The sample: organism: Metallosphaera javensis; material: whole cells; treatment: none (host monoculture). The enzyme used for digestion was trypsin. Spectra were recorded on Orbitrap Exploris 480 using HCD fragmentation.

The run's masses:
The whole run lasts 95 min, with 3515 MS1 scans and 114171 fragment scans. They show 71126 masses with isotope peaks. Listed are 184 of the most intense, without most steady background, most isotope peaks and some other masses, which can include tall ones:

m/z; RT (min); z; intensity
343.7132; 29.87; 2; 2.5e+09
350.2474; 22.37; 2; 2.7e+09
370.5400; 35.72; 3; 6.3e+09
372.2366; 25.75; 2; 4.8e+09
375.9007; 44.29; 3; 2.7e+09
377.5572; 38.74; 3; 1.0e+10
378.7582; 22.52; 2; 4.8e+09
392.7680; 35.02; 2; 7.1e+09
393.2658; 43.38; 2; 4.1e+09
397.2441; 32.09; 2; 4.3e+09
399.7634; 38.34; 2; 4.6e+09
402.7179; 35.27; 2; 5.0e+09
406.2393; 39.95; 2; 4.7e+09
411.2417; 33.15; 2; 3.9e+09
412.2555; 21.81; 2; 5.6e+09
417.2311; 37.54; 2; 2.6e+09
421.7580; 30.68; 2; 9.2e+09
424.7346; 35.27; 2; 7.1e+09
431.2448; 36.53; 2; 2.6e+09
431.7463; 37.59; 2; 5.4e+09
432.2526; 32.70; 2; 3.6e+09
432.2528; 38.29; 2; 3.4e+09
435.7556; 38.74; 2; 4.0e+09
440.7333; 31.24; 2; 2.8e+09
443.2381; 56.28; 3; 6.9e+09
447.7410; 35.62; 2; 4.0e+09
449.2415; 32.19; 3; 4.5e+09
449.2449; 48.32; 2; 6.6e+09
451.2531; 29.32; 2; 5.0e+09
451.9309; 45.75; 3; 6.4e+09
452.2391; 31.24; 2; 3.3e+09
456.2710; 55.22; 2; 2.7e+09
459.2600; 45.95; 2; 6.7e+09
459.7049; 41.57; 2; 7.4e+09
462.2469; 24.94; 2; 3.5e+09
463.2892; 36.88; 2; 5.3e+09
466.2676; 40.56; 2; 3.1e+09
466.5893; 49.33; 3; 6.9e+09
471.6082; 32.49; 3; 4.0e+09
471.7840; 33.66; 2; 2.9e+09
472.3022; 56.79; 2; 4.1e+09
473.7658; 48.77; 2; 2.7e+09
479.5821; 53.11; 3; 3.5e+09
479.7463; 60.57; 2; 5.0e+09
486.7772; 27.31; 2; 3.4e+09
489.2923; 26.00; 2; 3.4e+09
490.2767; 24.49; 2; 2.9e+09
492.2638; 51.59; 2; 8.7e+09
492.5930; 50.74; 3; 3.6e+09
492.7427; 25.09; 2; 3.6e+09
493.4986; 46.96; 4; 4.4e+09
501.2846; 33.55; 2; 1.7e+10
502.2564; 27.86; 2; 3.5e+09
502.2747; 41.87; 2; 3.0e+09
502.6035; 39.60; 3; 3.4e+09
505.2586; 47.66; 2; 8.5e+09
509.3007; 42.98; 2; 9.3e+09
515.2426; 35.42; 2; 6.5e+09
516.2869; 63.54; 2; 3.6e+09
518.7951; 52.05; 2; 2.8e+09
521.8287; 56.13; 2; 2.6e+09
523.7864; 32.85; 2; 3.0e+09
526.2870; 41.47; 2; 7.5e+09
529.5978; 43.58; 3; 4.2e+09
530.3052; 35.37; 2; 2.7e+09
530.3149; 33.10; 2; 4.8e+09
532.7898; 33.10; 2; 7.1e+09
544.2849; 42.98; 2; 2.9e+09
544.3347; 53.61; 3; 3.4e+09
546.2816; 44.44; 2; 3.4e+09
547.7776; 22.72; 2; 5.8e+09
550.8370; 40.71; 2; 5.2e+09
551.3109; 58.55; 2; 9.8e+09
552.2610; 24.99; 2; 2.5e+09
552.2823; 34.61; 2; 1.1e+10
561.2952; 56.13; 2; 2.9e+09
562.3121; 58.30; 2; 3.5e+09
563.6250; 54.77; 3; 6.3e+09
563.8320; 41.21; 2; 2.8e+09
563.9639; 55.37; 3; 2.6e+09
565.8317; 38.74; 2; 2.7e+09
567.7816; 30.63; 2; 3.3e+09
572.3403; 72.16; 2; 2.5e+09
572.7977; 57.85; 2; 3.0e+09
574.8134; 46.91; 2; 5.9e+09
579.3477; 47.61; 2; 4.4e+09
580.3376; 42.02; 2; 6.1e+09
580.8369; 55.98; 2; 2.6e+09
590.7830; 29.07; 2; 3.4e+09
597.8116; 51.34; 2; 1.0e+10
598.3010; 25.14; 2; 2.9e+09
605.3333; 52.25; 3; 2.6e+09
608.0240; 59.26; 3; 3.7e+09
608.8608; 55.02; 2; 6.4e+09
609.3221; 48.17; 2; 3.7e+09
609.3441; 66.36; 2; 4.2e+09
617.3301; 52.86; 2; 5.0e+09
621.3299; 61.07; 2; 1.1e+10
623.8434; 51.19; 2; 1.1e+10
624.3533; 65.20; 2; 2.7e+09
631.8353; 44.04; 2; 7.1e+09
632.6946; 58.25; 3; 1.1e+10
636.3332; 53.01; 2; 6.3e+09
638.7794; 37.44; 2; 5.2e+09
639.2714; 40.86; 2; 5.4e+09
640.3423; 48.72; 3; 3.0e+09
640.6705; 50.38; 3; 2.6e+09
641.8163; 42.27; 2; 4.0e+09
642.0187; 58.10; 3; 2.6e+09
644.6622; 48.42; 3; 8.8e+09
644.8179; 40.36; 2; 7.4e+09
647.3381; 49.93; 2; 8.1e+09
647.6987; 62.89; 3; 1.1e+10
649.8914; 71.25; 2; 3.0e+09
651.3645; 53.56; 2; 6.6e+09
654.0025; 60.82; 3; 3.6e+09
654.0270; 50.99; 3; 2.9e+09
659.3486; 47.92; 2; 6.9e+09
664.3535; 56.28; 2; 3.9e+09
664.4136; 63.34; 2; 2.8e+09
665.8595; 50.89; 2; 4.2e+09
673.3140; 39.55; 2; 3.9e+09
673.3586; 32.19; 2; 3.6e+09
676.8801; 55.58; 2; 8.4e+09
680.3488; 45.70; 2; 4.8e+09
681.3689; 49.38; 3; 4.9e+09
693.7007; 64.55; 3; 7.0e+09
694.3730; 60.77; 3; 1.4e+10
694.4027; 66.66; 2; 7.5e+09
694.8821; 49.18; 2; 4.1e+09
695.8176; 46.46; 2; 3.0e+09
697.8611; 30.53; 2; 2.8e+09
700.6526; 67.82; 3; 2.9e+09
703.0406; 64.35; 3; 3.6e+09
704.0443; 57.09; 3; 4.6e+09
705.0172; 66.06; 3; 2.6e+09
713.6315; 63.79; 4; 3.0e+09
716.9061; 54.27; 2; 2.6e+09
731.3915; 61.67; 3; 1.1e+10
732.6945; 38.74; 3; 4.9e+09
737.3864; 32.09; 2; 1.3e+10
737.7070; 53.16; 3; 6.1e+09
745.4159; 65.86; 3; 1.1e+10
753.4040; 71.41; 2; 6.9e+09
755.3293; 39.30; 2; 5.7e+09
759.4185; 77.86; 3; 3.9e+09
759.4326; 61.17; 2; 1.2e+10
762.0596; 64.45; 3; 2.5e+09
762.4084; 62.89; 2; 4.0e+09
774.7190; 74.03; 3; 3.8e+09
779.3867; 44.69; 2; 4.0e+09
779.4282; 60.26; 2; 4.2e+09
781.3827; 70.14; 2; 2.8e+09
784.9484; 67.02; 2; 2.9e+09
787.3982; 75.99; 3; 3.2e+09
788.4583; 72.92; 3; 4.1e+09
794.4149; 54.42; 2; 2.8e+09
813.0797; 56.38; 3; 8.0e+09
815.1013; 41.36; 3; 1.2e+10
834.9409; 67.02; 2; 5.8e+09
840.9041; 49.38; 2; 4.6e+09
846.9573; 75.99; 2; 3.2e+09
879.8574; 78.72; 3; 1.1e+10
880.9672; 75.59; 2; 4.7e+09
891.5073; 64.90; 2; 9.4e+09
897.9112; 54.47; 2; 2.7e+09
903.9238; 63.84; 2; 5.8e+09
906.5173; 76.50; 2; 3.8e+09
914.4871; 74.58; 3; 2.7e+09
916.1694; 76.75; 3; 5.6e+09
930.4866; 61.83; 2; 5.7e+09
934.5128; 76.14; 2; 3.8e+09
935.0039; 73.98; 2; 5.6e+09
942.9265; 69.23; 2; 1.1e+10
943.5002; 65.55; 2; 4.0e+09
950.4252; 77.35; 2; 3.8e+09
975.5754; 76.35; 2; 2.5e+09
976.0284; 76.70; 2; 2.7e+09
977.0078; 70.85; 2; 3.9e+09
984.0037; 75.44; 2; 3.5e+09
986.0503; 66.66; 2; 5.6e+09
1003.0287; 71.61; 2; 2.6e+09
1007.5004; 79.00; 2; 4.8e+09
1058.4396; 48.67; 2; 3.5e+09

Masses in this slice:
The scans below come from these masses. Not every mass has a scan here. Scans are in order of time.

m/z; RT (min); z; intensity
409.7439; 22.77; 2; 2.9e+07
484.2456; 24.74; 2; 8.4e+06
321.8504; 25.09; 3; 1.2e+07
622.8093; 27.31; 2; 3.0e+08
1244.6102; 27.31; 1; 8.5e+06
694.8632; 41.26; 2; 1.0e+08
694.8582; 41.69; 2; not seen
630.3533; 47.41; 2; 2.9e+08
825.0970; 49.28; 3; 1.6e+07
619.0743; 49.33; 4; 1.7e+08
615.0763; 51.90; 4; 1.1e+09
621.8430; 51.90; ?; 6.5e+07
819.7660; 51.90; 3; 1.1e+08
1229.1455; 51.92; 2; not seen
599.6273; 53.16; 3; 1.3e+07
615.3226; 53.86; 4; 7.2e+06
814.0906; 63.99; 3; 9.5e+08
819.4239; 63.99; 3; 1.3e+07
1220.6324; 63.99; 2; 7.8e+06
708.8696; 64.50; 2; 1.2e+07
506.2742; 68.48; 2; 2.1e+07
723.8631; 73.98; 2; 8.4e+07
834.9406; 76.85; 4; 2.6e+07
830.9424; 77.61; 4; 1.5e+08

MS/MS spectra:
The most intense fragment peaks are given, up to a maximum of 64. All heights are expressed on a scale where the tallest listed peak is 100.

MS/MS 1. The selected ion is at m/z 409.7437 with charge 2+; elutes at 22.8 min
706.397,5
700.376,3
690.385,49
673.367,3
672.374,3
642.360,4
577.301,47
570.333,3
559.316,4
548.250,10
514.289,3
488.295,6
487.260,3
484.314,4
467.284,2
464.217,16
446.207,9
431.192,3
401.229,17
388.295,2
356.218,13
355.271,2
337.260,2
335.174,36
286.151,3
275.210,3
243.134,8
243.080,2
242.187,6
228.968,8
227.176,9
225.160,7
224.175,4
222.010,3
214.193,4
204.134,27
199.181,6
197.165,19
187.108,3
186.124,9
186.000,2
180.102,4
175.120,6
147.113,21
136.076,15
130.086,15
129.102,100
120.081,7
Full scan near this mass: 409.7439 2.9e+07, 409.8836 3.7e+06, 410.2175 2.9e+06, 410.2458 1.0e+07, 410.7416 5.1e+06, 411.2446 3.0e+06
Sequence: KLLEMGK
Estimated probability: 85%
Other candidates: KIIEMGK [15%]
Labelled peaks (top candidate): y1-H2O at 129.102, y1-NH3 at 130.086, y1 at 147.113, y2-H2O at 186.124, y2-NH3 at 187.108, LL-CO internal at 199.181, y2 at 204.134, a2 at 214.193, b2-H2O at 224.175, b2-NH3 at 225.160, LL internal at 227.176, b2 at 242.187, LE internal at 243.134, y3 at 335.174, b3-H2O at 337.260, b3 at 355.271, LLE internal at 356.218, precursor-NH3++ at 401.229, y4-H2O at 446.207, y4 at 464.217, b4-NH3 at 467.284, b4 at 484.314, LLEM internal at 487.260, y5 at 577.301, b6 at 672.374, y6 at 690.385

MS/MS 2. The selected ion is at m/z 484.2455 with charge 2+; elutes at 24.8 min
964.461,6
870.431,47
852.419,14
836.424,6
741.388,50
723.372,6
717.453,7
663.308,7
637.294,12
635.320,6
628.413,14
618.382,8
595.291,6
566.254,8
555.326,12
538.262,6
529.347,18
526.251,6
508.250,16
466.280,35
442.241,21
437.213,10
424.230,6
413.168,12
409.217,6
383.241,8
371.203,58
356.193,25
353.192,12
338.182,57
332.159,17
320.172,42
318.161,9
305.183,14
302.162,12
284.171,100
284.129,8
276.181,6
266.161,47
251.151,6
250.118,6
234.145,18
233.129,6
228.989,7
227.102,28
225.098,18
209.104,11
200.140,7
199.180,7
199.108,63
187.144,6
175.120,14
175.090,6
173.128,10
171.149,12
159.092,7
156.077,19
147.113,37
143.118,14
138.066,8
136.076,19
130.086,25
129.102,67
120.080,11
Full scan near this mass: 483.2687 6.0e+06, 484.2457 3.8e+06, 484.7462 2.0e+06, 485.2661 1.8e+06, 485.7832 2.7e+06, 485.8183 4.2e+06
Sequence: PEGEIHASK
Estimated probability: 99%
Labelled peaks: y1-H2O at 129.102, y1-NH3 at 130.086, y1 at 147.113, a2 at 199.108, b2 at 227.102, y2 at 234.145, b3 at 284.129, y3 at 305.183, b6++ at 332.159, y7++ at 371.203, IHAS internal at 409.217, b4 at 413.168, y4-H2O at 424.230, GEIH internal at 437.213, y4 at 442.241, b5 at 526.251, y5 at 555.326, a6 at 635.320, b6 at 663.308, y7-H2O at 723.372, y7 at 741.388, y8-H2O at 852.419, y8 at 870.431

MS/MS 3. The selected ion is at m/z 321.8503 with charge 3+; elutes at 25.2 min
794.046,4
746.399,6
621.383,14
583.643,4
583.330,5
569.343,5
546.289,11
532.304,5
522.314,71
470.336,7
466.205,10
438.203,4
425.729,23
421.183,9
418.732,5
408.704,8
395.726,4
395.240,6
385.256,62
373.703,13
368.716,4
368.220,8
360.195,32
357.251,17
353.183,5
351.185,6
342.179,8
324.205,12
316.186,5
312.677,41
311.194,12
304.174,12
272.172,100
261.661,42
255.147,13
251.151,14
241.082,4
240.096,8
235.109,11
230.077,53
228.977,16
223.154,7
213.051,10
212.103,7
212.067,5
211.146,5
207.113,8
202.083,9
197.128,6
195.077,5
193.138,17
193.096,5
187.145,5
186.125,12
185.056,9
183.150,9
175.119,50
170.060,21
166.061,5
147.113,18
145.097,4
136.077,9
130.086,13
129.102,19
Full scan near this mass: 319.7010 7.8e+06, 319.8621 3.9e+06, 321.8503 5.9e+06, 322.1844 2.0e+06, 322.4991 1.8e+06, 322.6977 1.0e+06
Sequence: IDNVHIPR
Estimated probability: 99%
Labelled peaks: y1 at 175.119, IP-CO internal at 183.150, DN-CO internal at 202.083, IP internal at 211.146, HI-CO internal at 223.154, DN internal at 230.077, HI internal at 251.151, y2-NH3 at 255.147, y4++ at 261.661, y2 at 272.172, y5++ at 311.194, y6++ at 368.220, y3 at 385.256, y7++ at 425.729, DNVH internal at 466.205, y4 at 522.314, y5 at 621.383

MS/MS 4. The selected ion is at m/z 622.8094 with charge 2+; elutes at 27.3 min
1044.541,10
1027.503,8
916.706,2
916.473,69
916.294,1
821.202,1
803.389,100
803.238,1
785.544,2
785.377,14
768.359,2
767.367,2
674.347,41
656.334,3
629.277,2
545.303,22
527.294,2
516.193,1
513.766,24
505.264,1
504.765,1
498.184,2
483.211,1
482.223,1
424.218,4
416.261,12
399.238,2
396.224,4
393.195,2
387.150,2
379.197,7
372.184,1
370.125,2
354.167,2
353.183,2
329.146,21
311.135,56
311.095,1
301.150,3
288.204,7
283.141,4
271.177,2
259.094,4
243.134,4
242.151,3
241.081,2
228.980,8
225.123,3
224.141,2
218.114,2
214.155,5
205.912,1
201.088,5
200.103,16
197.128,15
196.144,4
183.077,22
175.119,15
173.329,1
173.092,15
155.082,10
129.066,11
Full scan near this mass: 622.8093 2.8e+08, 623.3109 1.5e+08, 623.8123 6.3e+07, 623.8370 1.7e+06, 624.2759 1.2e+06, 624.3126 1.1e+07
Sequence: EAQIEEEQIR
Estimated probability: 99%
Labelled peaks: a2 at 173.092, y1 at 175.119, b2-H2O at 183.077, AQ internal at 200.103, b2 at 201.088, QI-CO internal at 214.155, IE-H2O internal at 225.123, EE-H2O internal at 241.081, QI internal at 242.151, IE internal at 243.134, EE internal at 259.094, y2-NH3 at 271.177, y2 at 288.204, a3 at 301.150, b3-H2O at 311.135, b3 at 329.146, EEQ internal at 387.150, y6-H2O++ at 393.195, y3-NH3 at 399.238, y3 at 416.261, b4-H2O at 424.218, y8-H2O++ at 513.766, EEEQ internal at 516.193, y4-H2O at 527.294, y4 at 545.303, y5-H2O at 656.334, y5 at 674.347, y6-H2O at 785.377, y6 at 803.389, y7 at 916.473, y8-NH3 at 1027.503, y8 at 1044.541

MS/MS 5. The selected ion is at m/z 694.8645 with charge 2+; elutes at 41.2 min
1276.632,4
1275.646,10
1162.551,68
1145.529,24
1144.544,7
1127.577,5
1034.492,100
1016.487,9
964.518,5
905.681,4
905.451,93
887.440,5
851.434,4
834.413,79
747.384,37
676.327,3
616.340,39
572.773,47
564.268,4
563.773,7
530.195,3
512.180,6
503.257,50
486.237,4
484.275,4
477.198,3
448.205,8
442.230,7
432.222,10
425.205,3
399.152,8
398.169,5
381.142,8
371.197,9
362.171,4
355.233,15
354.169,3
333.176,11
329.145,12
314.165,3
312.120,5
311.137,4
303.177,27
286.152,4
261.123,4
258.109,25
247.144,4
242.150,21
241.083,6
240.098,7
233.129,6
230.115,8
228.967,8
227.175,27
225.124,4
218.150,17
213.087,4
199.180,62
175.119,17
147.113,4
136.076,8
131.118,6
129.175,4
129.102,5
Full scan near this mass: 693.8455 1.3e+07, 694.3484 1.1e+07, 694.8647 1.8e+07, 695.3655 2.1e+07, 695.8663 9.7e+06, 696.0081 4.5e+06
Sequence: ILQEASMIAEQR
Estimated probability: 99%
Labelled peaks: y1 at 175.119, a2 at 199.180, b2 at 227.175, QE-CO internal at 230.115, QE-H2O internal at 240.098, LQ internal at 242.150, QE internal at 258.109, y2-NH3 at 286.152, y2 at 303.177, QEA-H2O internal at 311.137, QEA internal at 329.145, b3 at 355.233, y3 at 432.222, LQEA internal at 442.230, b4 at 484.275, y4 at 503.257, y10-H2O++ at 572.773, y5 at 616.340, y6 at 747.384, y7 at 834.413, y8-H2O at 887.440, y8 at 905.451, y9-H2O at 1016.487, y9 at 1034.492, y10-H2O at 1144.544, y10-NH3 at 1145.529, y10 at 1162.551, y11 at 1275.646

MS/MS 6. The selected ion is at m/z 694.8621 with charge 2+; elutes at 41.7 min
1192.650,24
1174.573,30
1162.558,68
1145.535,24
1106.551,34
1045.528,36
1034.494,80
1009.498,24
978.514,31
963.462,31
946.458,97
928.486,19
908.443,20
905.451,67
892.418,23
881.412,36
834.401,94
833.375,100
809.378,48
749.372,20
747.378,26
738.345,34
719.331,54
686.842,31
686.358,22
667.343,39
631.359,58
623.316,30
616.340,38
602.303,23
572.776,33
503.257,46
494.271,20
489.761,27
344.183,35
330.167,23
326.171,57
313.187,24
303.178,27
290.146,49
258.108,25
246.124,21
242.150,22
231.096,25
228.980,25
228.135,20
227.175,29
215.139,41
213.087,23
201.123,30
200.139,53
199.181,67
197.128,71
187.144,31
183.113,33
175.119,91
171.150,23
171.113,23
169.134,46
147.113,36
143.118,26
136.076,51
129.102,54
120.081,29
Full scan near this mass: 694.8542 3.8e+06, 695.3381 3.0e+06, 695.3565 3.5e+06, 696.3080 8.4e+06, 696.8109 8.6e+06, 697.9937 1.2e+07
The same precursor as scan 5 and at about the same time. Shared peaks include that scan's y1, y2, y4, y5, y6, y8, y9 and y10.
Sequence: ILQEASMIAEQR
Estimated probability: 99%
Labelled peaks: y1 at 175.119, a2 at 199.181, b2 at 227.175, y2 at 303.178, y4 at 503.257, y10-H2O++ at 572.776, y5 at 616.340, y6 at 747.378, y8 at 905.451, y9 at 1034.494, y10-NH3 at 1145.535, y10 at 1162.558

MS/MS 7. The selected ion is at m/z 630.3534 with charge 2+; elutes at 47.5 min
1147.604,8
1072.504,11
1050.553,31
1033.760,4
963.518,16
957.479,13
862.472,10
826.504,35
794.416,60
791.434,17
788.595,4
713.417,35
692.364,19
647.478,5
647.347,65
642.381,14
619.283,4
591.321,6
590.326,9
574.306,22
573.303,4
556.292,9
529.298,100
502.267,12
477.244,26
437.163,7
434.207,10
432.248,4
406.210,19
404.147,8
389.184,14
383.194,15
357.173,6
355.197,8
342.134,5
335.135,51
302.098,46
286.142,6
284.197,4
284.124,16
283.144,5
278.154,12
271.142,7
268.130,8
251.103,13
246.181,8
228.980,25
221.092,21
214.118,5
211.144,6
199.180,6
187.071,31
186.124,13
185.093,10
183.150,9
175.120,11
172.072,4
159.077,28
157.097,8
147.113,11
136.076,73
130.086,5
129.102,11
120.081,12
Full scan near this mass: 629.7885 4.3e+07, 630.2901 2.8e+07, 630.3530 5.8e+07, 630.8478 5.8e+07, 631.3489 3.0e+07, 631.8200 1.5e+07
Sequence: YGNVIAIPGEVK
Estimated probability: 99%
Labelled peaks: y1-H2O at 129.102, y1-NH3 at 130.086, Imm-Y at 136.076, y1 at 147.113, b2 at 221.092, y2 at 246.181, GEV-H2O internal at 268.130, GNV internal at 271.142, PGE internal at 284.124, VIA internal at 284.197, GEV internal at 286.142, b3 at 335.135, PGEV internal at 383.194, a4 at 406.210, y4 at 432.248, b4 at 434.207, y5 at 529.298, y6 at 642.381, y7 at 713.417, y8 at 826.504
Probable co-eluting peptide: DADYFGLSSQR, 2+, precursor 629.79. Ions: y1 at 175.120, b2 at 187.071, b3 at 302.098, y4 at 477.244, y5 at 590.326, y6 at 647.347, y7 at 794.416, y8 at 957.479, y9 at 1072.504

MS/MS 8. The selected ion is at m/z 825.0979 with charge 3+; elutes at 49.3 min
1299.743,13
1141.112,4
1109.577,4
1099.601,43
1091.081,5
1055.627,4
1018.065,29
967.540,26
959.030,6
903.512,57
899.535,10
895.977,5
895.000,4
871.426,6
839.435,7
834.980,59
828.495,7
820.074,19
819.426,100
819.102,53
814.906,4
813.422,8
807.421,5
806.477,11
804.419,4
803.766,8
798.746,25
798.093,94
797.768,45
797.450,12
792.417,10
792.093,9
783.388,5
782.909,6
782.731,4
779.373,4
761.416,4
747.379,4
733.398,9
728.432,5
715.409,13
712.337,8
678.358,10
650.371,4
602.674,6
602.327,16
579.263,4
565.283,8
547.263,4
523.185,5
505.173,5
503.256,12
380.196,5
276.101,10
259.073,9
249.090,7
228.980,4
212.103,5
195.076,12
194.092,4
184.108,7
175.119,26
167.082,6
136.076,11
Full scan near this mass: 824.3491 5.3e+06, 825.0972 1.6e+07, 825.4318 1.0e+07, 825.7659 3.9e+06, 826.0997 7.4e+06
Sequence: QM[Oxidation]YTQHGGVRPFGVALIVGGVDR
Estimated probability: 99%
Labelled peaks: Imm-Y at 136.076, y1 at 175.119, b2-CH4SO at 212.103, b2-NH3 at 259.073, b2 at 276.101, y5 at 503.256, b4-NH3 at 523.185, b10-NH3++ at 579.263, y6 at 602.327, y13++ at 650.371, y7 at 715.409, y14++ at 728.432, y21+++ at 733.398, b14-NH3++ at 779.373, precursor-CH4SO+++ at 803.766, y16++ at 806.477, precursor-H2O+++ at 819.102, precursor-NH3+++ at 819.426, y8 at 828.495, y17++ at 834.980, b16-NH3++ at 871.426, y18-NH3++ at 895.000, y9 at 899.535, y18++ at 903.512, y19-NH3++ at 959.030, y19++ at 967.540, y20++ at 1018.065, y11 at 1055.627, y21-NH3++ at 1091.081, y21++ at 1099.601, y13 at 1299.743

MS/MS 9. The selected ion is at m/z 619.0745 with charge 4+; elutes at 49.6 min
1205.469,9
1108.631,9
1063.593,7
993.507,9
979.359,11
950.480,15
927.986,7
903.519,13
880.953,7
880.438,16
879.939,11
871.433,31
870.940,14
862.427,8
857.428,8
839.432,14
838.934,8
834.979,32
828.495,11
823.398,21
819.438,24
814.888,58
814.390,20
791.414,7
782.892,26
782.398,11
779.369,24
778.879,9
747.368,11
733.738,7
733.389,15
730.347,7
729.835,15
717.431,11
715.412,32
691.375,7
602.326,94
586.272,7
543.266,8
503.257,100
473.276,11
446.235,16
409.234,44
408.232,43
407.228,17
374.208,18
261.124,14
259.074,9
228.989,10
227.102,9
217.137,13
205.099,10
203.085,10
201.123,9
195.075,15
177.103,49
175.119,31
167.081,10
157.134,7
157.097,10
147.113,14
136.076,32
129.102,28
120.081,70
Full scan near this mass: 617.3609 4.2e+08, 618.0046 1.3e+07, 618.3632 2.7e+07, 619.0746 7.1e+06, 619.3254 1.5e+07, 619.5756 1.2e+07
The same neutral mass as scan 8, at another charge and at about the same time. Shared peaks include scan 8's y1, y5, y6, y7, y8, y17++ and y18++.
Sequence: QM[Oxidation]YTQHGGVRPFGVALIVGGVDR
Estimated probability: 90%
Labelled peaks: Imm-F at 120.081, GV-CO internal at 129.102, Imm-Y at 136.076, GV internal at 157.097, y1 at 175.119, FG-CO internal at 177.103, FG internal at 205.099, b2-NH3 at 259.074, y4 at 446.235, y5 at 503.257, y6 at 602.326, y7 at 715.412, b13-NH3++ at 729.835, b14-H2O++ at 778.879, b14-NH3++ at 779.369, b15-H2O++ at 814.390, b15-NH3++ at 814.888, b15++ at 823.398, y8 at 828.495, y17++ at 834.979, b16-H2O++ at 870.940, b16-NH3++ at 871.433, b16++ at 879.939, b16++ M+1 at 880.438, y18++ at 903.519

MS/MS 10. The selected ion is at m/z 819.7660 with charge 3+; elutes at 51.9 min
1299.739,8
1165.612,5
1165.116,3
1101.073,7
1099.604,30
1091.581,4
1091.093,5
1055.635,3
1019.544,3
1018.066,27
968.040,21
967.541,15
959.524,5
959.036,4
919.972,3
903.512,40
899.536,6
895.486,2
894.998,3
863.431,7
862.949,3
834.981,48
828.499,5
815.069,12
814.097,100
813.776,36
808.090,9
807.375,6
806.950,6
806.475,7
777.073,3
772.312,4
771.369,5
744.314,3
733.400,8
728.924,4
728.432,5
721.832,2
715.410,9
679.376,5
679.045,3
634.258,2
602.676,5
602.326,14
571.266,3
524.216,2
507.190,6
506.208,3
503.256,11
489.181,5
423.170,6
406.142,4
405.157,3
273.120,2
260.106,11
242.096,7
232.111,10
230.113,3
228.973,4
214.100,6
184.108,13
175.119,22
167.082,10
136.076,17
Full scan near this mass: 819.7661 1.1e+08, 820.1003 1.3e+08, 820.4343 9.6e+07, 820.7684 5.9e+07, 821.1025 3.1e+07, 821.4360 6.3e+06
Relative to scan 9, the neutral mass is about 15.99 Da lighter. Recurring here: that scan's y1, y5, y6, y7, y8, y17++ and y18++.
Sequence: QMYTQHGGVRPFGVALIVGGVDR
Estimated probability: 99%
Labelled peaks: Imm-Y at 136.076, y1 at 175.119, TQ internal at 230.113, a2 at 232.111, b2-H2O at 242.096, b2 at 260.106, y2-NH3 at 273.120, b3-H2O at 405.157, b3-NH3 at 406.142, b3 at 423.170, y5 at 503.256, b4-H2O at 506.208, b4-NH3 at 507.190, b4 at 524.216, b10-NH3++ at 571.266, y6 at 602.326, b5-H2O at 634.258, y20+++ at 679.045, y20+++ M+1 at 679.376, y7 at 715.410, b13-NH3++ at 721.832, y14++ at 728.432, y21+++ at 733.400, b14-NH3++ at 771.369, b6-NH3 at 772.312, y16++ at 806.475, precursor-NH3+++ at 814.097, y8 at 828.499, y17++ at 834.981, b16-H2O++ at 862.949, b16-NH3++ at 863.431, y18-NH3++ at 894.998, y9 at 899.536, y18++ at 903.512, b17-NH3++ at 919.972, y19-NH3++ at 959.036, y19++ at 967.541, y19++ M+1 at 968.040, y20++ at 1018.066, y11 at 1055.635, y21-NH3++ at 1091.093, y21++ at 1099.604, y22++ at 1165.116, y22++ M+1 at 1165.612, y13 at 1299.739

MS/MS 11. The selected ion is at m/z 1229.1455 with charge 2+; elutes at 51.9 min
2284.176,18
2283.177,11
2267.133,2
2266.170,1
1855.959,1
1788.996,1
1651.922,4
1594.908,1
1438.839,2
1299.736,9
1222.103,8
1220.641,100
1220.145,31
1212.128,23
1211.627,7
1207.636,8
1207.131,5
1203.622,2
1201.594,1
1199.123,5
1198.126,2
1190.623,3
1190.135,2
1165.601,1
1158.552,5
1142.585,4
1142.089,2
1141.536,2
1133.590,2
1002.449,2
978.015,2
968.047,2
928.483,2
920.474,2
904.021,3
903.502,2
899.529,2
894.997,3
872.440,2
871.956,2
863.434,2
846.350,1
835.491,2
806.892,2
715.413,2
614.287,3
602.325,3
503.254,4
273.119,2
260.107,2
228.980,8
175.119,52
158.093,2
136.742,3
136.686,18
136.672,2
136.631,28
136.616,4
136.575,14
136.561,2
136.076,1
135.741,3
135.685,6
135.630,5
Same neutral mass as scan 10, at another charge and at about the same time. The peaks in common include that scan's b2, y1, y5, y6, y7, y9, y13 and y18++.
Sequence: QMYTQHGGVRPFGVALIVGGVDR
Estimated probability: 90%
Labelled peaks: Imm-Y at 136.076, y1-NH3 at 158.093, y1 at 175.119, b2 at 260.107, y2-NH3 at 273.119, y5 at 503.254, y6 at 602.325, y7 at 715.413, b15-NH3++ at 806.892, b7 at 846.350, b16-NH3++ at 863.434, b16++ at 871.956, y18-NH3++ at 894.997, y9 at 899.529, y18++ at 903.502, b17++ at 928.483, b18++ at 978.015, b9 at 1002.449, b22-NH3++ at 1133.590, b10-NH3 at 1141.536, b22++ at 1142.089, b22++ M+1 at 1142.585, b10 at 1158.552, precursor-H2O++ at 1220.145, precursor-NH3++ at 1220.641, y13 at 1299.736, y14-NH3 at 1438.839, y16-NH3 at 1594.908, y17-NH3 at 1651.922, y18-NH3 at 1788.996, b17 at 1855.959, b22-NH3 at 2266.170, b22 at 2283.177, b22 M+1 at 2284.176

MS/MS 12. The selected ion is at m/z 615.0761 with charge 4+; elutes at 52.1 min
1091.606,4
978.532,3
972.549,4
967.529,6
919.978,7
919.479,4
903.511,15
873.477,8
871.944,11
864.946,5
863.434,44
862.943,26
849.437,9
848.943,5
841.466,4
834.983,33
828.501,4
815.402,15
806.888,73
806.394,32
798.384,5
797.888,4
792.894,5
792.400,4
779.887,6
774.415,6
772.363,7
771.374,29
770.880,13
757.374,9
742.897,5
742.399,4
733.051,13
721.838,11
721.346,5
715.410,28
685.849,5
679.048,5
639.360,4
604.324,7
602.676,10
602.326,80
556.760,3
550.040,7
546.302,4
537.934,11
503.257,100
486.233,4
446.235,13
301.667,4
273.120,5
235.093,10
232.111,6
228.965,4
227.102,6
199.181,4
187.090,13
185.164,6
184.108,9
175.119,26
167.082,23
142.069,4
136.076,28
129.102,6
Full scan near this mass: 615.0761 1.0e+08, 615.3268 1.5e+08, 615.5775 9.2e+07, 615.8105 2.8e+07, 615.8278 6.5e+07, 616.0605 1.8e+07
Same neutral mass as scan 10, at another charge and at about the same time. Shared peaks include that scan's y1, y5, y6, y7, y8, y17++, y18++ and y20+++.
Sequence: QMYTQHGGVRPFGVALIVGGVDR
Estimated probability: 99%
Labelled peaks: Imm-Y at 136.076, y1 at 175.119, a2 at 232.111, y2-NH3 at 273.120, y6++ at 301.667, y4 at 446.235, y5-NH3 at 486.233, y5 at 503.257, y6 at 602.326, y18+++ at 602.676, y20+++ at 679.048, y7 at 715.410, b13-H2O++ at 721.346, b13-NH3++ at 721.838, b14-H2O++ at 770.880, b14-NH3++ at 771.374, b14++ at 779.887, b15-H2O++ at 806.394, b15-NH3++ at 806.888, b15++ at 815.402, y8 at 828.501, y17++ at 834.983, b16-H2O++ at 862.943, b16-NH3++ at 863.434, b16++ at 871.944, y18++ at 903.511, b17-H2O++ at 919.479, b17-NH3++ at 919.978

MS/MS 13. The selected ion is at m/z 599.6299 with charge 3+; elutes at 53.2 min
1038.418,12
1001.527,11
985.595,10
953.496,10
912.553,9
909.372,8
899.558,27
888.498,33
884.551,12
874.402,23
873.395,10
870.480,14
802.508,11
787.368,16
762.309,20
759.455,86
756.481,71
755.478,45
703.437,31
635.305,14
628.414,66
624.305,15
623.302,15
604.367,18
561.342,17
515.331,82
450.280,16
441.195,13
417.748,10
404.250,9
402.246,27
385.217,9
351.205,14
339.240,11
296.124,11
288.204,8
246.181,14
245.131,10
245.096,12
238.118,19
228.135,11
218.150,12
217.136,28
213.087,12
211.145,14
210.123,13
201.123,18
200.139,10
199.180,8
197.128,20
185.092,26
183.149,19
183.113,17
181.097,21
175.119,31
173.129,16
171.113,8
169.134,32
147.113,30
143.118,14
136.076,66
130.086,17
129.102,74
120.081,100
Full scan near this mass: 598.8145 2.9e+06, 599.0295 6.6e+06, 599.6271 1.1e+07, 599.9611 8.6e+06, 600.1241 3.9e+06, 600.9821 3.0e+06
Sequence: not identified

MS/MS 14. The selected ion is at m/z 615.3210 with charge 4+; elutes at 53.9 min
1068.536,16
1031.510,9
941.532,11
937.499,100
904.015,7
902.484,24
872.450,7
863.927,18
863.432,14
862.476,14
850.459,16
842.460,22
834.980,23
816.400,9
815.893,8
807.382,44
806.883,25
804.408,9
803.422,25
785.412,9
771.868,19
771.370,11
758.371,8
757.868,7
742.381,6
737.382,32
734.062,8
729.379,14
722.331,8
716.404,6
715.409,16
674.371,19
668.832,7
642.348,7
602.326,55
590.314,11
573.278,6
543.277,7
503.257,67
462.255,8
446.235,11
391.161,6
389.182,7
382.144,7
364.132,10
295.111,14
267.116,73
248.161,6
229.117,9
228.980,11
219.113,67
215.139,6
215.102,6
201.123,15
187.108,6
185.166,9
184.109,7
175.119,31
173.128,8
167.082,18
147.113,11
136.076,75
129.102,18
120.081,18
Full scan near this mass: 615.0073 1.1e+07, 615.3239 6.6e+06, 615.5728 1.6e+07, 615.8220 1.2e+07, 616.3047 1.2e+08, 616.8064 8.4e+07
Compared with scan 11, the neutral mass is about 0.98 Da heavier. The peaks in common include that scan's y1, y5, y6 and y7.
Sequence: Q[Deamidated]MYTQHGGVRPFGVALIVGGVDR
Estimated probability: 50%
Other candidates: QMYTQ[Deamidated]HGGVRPFGVALIVGGVDR [35%]
Labelled peaks (top candidate): Imm-F at 120.081, Imm-Y at 136.076, y1 at 175.119, y4 at 446.235, y5 at 503.257, y6 at 602.326, y7 at 715.409, b13-NH3++ at 722.331, b14-H2O++ at 771.370, b14-NH3++ at 771.868, b15-H2O++ at 806.883, b15-NH3++ at 807.382, b15++ at 815.893, b15++ M+1 at 816.400, y17++ at 834.980, b16-H2O++ at 863.432, b16-NH3++ at 863.927

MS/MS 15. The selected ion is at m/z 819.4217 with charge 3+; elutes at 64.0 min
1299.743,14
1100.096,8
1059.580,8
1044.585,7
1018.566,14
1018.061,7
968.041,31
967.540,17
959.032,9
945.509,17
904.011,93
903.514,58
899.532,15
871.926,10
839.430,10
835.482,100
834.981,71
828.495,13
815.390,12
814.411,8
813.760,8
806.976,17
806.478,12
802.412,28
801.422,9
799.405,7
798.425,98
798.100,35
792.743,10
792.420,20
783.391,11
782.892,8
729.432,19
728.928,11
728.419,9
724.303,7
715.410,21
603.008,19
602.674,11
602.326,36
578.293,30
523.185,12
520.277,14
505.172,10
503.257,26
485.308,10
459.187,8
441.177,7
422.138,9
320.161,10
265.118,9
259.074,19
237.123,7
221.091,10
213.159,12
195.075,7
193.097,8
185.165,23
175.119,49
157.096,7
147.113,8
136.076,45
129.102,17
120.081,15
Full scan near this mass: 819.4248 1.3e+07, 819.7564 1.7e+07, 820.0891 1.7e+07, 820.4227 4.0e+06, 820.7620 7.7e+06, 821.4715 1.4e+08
Relative to scan 9, the neutral mass is about 17.03 Da lighter. Shared peaks include scan 9's y1, y5, y6, y7, y8, y17++ and y18++.
Sequence: [Gln->pyro-Glu]-QM[Oxidation]YTQHGGVRPFGVALIVGGVDR
Estimated probability: 99%
Labelled peaks: Imm-F at 120.081, Imm-Y at 136.076, y1 at 175.119, b2-CH4SO at 195.075, b2 at 259.074, b3 at 422.138, b4-CH4SO at 459.187, y5 at 503.257, b4-H2O at 505.172, b4 at 523.185, y6 at 602.326, y7 at 715.410, b6-CH4SO at 724.303, y14++ at 728.419, y16++ at 806.478, y16++ M+1 at 806.976, y8 at 828.495, y17++ at 834.981, y17++ M+1 at 835.482, y9 at 899.532, y18++ at 903.514, y18++ M+1 at 904.011, y19-NH3++ at 959.032, y19++ at 967.540, y19++ M+1 at 968.041, y20++ at 1018.061, y20++ M+1 at 1018.566, y13 at 1299.743

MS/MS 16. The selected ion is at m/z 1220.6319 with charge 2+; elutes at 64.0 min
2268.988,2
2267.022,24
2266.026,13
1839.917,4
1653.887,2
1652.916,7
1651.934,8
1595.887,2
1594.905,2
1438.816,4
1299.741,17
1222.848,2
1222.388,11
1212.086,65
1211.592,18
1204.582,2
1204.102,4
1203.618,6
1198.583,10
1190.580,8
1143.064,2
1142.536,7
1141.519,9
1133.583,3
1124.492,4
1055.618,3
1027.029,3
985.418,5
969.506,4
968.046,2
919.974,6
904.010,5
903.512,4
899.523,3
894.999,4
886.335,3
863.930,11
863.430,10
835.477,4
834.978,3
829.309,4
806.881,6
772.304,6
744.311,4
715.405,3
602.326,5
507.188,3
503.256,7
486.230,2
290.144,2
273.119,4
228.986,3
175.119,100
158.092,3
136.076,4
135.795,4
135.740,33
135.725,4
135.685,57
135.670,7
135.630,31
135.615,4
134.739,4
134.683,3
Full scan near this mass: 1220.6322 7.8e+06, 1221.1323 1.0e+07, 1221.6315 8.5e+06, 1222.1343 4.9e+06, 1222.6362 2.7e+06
Compared with scan 15, the neutral mass is about 15.99 Da lighter. The peaks in common include that scan's y1, y5, y6, y7, y9, y13, y17++ and y18++. Moved by the same mass: that scan's b4 to 507.188.
Sequence: [Gln->pyro-Glu]-QMYTQHGGVRPFGVALIVGGVDR
Estimated probability: 99%
Labelled peaks: Imm-Y at 136.076, y1-NH3 at 158.092, y1 at 175.119, y2-NH3 at 273.119, y2 at 290.144, y5-NH3 at 486.230, y5 at 503.256, b4 at 507.188, y6 at 602.326, y7 at 715.405, a6 at 744.311, b6 at 772.304, b15++ at 806.881, y17++ at 834.978, y17++ M+1 at 835.477, b16++ at 863.430, b16++ M+1 at 863.930, b8 at 886.335, y18-NH3++ at 894.999, y9 at 899.523, y18++ at 903.512, y18++ M+1 at 904.010, b17++ at 919.974, b18++ at 969.506, b9 at 985.418, y11 at 1055.618, b10-NH3 at 1124.492, b22++ at 1133.583, b10 at 1141.519, y13 at 1299.741, y14-NH3 at 1438.816, y16-NH3 at 1594.905, y17-NH3 at 1651.934

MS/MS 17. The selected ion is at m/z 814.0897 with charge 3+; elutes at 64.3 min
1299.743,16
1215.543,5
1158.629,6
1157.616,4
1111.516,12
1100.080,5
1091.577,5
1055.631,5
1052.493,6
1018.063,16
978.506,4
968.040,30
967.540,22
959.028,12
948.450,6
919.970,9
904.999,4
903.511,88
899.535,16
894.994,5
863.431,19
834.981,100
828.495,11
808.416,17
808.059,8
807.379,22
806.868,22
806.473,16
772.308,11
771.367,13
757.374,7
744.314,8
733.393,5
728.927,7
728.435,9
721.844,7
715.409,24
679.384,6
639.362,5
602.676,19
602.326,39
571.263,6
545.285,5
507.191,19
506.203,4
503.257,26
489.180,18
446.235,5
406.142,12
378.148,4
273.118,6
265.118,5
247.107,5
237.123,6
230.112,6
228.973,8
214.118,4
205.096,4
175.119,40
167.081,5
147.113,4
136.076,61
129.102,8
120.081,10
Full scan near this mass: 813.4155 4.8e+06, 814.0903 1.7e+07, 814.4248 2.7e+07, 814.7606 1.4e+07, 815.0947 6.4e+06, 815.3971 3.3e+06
Same neutral mass as scan 16, in a different charge state and at about the same time. Shared peaks include scan 16's y5, y6, y7, y9, y11, y13, y17++ and y18++.
Sequence: [Gln->pyro-Glu]-QMYTQHGGVRPFGVALIVGGVDR
Estimated probability: 99%
Labelled peaks: Imm-F at 120.081, Imm-Y at 136.076, y1 at 175.119, FG internal at 205.096, GGV internal at 214.118, TQ internal at 230.112, YT-CO internal at 237.123, YT-H2O internal at 247.107, YT internal at 265.118, y2-NH3 at 273.118, a3 at 378.148, b3 at 406.142, y4 at 446.235, b4-H2O at 489.180, y5 at 503.257, b4 at 507.191, b10++ at 571.263, y6 at 602.326, y7 at 715.409, a6 at 744.314, b14++ at 771.367, b6 at 772.308, y16++ at 806.473, precursor-NH3+++ at 808.416, y8 at 828.495, y17++ at 834.981, b16++ at 863.431, y18-NH3++ at 894.994, y9 at 899.535, y18++ at 903.511, b17++ at 919.970, y19-NH3++ at 959.028, y19++ at 967.540, y19++ M+1 at 968.040, y20++ at 1018.063, y11 at 1055.631, y13 at 1299.743

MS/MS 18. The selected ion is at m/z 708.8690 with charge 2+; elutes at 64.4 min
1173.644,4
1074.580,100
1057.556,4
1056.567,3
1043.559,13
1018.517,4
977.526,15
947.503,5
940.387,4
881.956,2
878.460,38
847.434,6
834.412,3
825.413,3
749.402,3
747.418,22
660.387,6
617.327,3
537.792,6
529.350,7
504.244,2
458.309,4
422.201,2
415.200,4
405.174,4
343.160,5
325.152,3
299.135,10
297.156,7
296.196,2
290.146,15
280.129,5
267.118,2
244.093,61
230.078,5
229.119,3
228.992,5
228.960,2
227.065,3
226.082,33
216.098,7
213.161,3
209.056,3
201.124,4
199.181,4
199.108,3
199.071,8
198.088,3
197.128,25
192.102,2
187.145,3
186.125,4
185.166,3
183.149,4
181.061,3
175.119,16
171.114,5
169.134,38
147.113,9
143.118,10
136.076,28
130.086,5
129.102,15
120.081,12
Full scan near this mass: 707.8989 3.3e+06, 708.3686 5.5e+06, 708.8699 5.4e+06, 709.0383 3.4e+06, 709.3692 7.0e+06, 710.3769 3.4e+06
Sequence: ENVPVMSMAGLIR
Estimated probability: 99%
Labelled peaks: GL-CO internal at 143.118, VP-CO internal at 169.134, GL internal at 171.114, y1 at 175.119, VP internal at 197.128, a2 at 216.098, b2-H2O at 226.082, b2-NH3 at 227.065, b2 at 244.093, VPV internal at 296.196, b3-H2O at 325.152, b3 at 343.160, PVMS internal at 415.200, b4-H2O at 422.201, y4 at 458.309, y5 at 529.350, y10++ at 537.792, y6 at 660.387, y7 at 747.418, y8 at 878.460, y9 at 977.526, y10-H2O at 1056.567, y10-NH3 at 1057.556, y10 at 1074.580, y11 at 1173.644

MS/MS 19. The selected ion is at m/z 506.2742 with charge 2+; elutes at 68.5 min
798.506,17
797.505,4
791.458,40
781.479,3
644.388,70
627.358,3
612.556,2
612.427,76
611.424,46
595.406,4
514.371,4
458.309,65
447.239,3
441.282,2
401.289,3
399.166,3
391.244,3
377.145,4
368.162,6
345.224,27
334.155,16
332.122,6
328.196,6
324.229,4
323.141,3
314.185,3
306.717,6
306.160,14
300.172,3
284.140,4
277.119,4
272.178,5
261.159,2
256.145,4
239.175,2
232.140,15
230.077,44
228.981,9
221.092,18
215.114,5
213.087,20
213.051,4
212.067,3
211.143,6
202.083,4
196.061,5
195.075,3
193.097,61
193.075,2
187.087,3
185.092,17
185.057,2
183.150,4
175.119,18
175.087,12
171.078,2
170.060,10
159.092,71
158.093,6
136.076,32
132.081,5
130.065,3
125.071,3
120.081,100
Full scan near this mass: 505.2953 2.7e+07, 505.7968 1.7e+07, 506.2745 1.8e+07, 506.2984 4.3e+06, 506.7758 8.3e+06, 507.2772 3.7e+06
Sequence: GYFWILGR
Estimated probability: 99%
Labelled peaks: Imm-F at 120.081, Imm-Y at 136.076, y1-NH3 at 158.093, Imm-W at 159.092, y1 at 175.119, a2 at 193.097, y2-NH3 at 215.114, b2 at 221.092, y2 at 232.140, WI-CO internal at 272.178, WI internal at 300.172, FW-CO internal at 306.160, y5-NH3++ at 314.185, y3-NH3 at 328.196, FW internal at 334.155, y3 at 345.224, b3 at 368.162, y4-NH3 at 441.282, FWI internal at 447.239, y4 at 458.309, y5-NH3 at 627.358, y5 at 644.388, y6 at 791.458

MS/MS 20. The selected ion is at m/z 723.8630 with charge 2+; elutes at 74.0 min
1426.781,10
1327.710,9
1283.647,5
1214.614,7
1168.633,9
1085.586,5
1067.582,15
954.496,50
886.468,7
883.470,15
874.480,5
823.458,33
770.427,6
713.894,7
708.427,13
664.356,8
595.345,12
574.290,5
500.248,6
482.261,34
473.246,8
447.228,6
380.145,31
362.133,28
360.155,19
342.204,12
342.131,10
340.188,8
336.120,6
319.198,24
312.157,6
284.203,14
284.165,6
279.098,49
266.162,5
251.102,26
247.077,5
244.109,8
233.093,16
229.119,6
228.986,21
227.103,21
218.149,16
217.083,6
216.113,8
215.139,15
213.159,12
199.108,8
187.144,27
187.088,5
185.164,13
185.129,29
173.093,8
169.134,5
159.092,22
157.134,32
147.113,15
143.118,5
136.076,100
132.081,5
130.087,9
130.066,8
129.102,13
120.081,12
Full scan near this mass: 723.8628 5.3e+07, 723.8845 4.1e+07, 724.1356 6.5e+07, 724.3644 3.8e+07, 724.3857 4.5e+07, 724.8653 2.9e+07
Sequence: unknown

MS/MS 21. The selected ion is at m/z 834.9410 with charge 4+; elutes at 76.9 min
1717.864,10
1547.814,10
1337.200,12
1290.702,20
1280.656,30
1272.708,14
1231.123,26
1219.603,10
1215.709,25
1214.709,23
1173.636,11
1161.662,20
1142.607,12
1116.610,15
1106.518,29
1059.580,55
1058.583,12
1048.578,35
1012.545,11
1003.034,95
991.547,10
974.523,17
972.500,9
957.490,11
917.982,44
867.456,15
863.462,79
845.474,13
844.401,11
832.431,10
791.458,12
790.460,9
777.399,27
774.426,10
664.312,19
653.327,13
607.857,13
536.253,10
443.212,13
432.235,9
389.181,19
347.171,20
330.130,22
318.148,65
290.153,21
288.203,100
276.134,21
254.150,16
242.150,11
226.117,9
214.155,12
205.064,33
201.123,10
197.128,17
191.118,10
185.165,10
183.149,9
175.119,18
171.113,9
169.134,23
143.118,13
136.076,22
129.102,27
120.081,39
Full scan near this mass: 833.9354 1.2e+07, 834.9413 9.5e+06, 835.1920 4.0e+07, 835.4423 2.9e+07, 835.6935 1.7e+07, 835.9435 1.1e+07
Sequence: M[Oxidation]GIAFQIVDDILGITADEKELGKPLYSDIR
Estimated probability: 99%
Labelled peaks: Imm-F at 120.081, Imm-Y at 136.076, GI-CO internal at 143.118, GI internal at 171.113, y1 at 175.119, b2 at 205.064, QI-CO internal at 214.155, QI internal at 242.150, b3-CH4SO at 254.150, FQ internal at 276.134, y2 at 288.203, a3 at 290.153, b3 at 318.148, VDD internal at 330.130, AFQ internal at 347.171, b4 at 389.181, y7++ at 432.235, IVDD internal at 443.212, b5 at 536.253, y5 at 653.327, b6 at 664.312, y13++ at 774.426, b7 at 777.399, y7 at 863.462, y15++ at 867.456, y16++ at 917.982, y17++ at 974.523, y18++ at 1003.034, y9 at 1048.578, y19++ at 1059.580, b10 at 1106.518, y10 at 1161.662, y21++ at 1173.636, b11 at 1219.603, y11 at 1290.702

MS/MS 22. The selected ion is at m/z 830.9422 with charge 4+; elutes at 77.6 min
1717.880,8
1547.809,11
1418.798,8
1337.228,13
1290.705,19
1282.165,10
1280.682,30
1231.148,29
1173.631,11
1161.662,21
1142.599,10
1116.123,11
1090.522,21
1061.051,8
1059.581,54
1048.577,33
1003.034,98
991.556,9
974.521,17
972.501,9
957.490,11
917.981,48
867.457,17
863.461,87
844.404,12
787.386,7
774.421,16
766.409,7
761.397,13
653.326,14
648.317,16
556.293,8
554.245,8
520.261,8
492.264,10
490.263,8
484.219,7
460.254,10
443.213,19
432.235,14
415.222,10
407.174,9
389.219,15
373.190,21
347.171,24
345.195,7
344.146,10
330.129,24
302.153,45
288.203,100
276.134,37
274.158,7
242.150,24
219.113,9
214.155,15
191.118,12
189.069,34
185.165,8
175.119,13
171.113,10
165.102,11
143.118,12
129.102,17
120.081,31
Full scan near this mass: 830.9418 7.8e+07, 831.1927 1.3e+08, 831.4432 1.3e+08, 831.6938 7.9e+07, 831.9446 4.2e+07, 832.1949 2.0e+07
Compared with scan 21, the neutral mass is about 16.00 Da lighter. The peaks in common include that scan's y11, y13++, y15++, y16++, y17++, y18++, y19++ and y21++. Shifted by that mass: scan 21's b2 to 189.069, b3 to 302.153, b4 to 373.190, b5 to 520.261, b6 to 648.317.
Sequence: MGIAFQIVDDILGITADEKELGKPLYSDIR
Estimated probability: 99%
Labelled peaks: Imm-F at 120.081, GI-CO internal at 143.118, GI internal at 171.113, y1 at 175.119, b2 at 189.069, AF-CO internal at 191.118, QI-CO internal at 214.155, AF internal at 219.113, QI internal at 242.150, a3 at 274.158, FQ internal at 276.134, y2 at 288.203, b3 at 302.153, VDD internal at 330.129, DDI internal at 344.146, a4 at 345.195, AFQ internal at 347.171, b4 at 373.190, FQI internal at 389.219, y7++ at 432.235, IVDD internal at 443.213, IAFQ internal at 460.254, y4 at 490.263, a5 at 492.264, b5 at 520.261, b6 at 648.317, y5 at 653.326, b7 at 761.397, y6 at 766.409, y13++ at 774.421, y7 at 863.461, y15++ at 867.457, y16++ at 917.981, b9-H2O at 957.490, y17++ at 974.521, y8 at 991.556, y18++ at 1003.034, y9 at 1048.577, y19++ at 1059.581, b10 at 1090.522, y20++ at 1116.123, y10 at 1161.662, y21++ at 1173.631, y22++ at 1231.148, y23++ at 1280.682, y11 at 1290.705, y24++ at 1337.228, y12 at 1418.798

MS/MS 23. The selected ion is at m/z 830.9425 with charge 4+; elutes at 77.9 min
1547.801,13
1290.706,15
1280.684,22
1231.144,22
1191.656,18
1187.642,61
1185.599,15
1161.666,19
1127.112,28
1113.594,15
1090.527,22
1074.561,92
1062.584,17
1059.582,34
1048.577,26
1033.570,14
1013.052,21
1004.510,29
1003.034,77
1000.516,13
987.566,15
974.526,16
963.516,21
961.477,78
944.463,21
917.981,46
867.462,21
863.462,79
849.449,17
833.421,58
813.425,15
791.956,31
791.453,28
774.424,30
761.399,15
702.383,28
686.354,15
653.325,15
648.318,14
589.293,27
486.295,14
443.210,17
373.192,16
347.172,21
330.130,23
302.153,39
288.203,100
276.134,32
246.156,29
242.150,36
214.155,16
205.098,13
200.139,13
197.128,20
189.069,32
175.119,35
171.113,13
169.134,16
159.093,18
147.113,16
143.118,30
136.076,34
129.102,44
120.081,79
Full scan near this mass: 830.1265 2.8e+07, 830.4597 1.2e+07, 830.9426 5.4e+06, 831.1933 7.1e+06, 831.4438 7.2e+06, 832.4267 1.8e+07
Same precursor as scan 22 and at about the same time. Recurring here: scan 22's y13++, y15++, y16++, y17++, y18++, y19++, y22++ and y23++.
Sequence: MGIAFQIVDDILGITADEKELGKPLYSDIR
Estimated probability: 99%
Labelled peaks: Imm-F at 120.081, Imm-Y at 136.076, GI-CO internal at 143.118, GI internal at 171.113, y1 at 175.119, b2 at 189.069, QI-CO internal at 214.155, QI internal at 242.150, FQ internal at 276.134, y2 at 288.203, b3 at 302.153, VDD internal at 330.130, AFQ internal at 347.172, b4 at 373.192, b6 at 648.318, y5 at 653.325, b7 at 761.399, y13++ at 774.424, y7 at 863.462, y15++ at 867.462, y16++ at 917.981, y17++ at 974.526, y18++ at 1003.034, y9 at 1048.577, y19++ at 1059.582, b10 at 1090.527, y10 at 1161.666, b11-H2O at 1185.599, y22++ at 1231.144, y23++ at 1280.684, y11 at 1290.706

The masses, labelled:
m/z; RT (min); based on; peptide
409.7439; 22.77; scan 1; KLLEMGK
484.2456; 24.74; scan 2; PEGEIHASK
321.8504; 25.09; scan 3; IDNVHIPR
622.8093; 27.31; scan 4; EAQIEEEQIR
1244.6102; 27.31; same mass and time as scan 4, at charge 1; EAQIEEEQIR
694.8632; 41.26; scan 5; ILQEASMIAEQR
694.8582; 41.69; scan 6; ILQEASMIAEQR
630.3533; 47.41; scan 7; YGNVIAIPGEVK
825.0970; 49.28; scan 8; QM[Oxidation]YTQHGGVRPFGVALIVGGVDR
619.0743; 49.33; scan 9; QM[Oxidation]YTQHGGVRPFGVALIVGGVDR
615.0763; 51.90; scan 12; QMYTQHGGVRPFGVALIVGGVDR
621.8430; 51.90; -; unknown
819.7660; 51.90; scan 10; QMYTQHGGVRPFGVALIVGGVDR
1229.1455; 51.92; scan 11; QMYTQHGGVRPFGVALIVGGVDR
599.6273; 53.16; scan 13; unknown
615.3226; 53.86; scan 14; Q[Deamidated]MYTQHGGVRPFGVALIVGGVDR (site uncertain)
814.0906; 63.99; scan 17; [Gln->pyro-Glu]-QMYTQHGGVRPFGVALIVGGVDR
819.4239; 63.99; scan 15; [Gln->pyro-Glu]-QM[Oxidation]YTQHGGVRPFGVALIVGGVDR
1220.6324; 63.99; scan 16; [Gln->pyro-Glu]-QMYTQHGGVRPFGVALIVGGVDR
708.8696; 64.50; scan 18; ENVPVMSMAGLIR
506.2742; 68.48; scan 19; GYFWILGR
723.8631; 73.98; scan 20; unknown
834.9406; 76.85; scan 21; M[Oxidation]GIAFQIVDDILGITADEKELGKPLYSDIR
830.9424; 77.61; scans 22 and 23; MGIAFQIVDDILGITADEKELGKPLYSDIR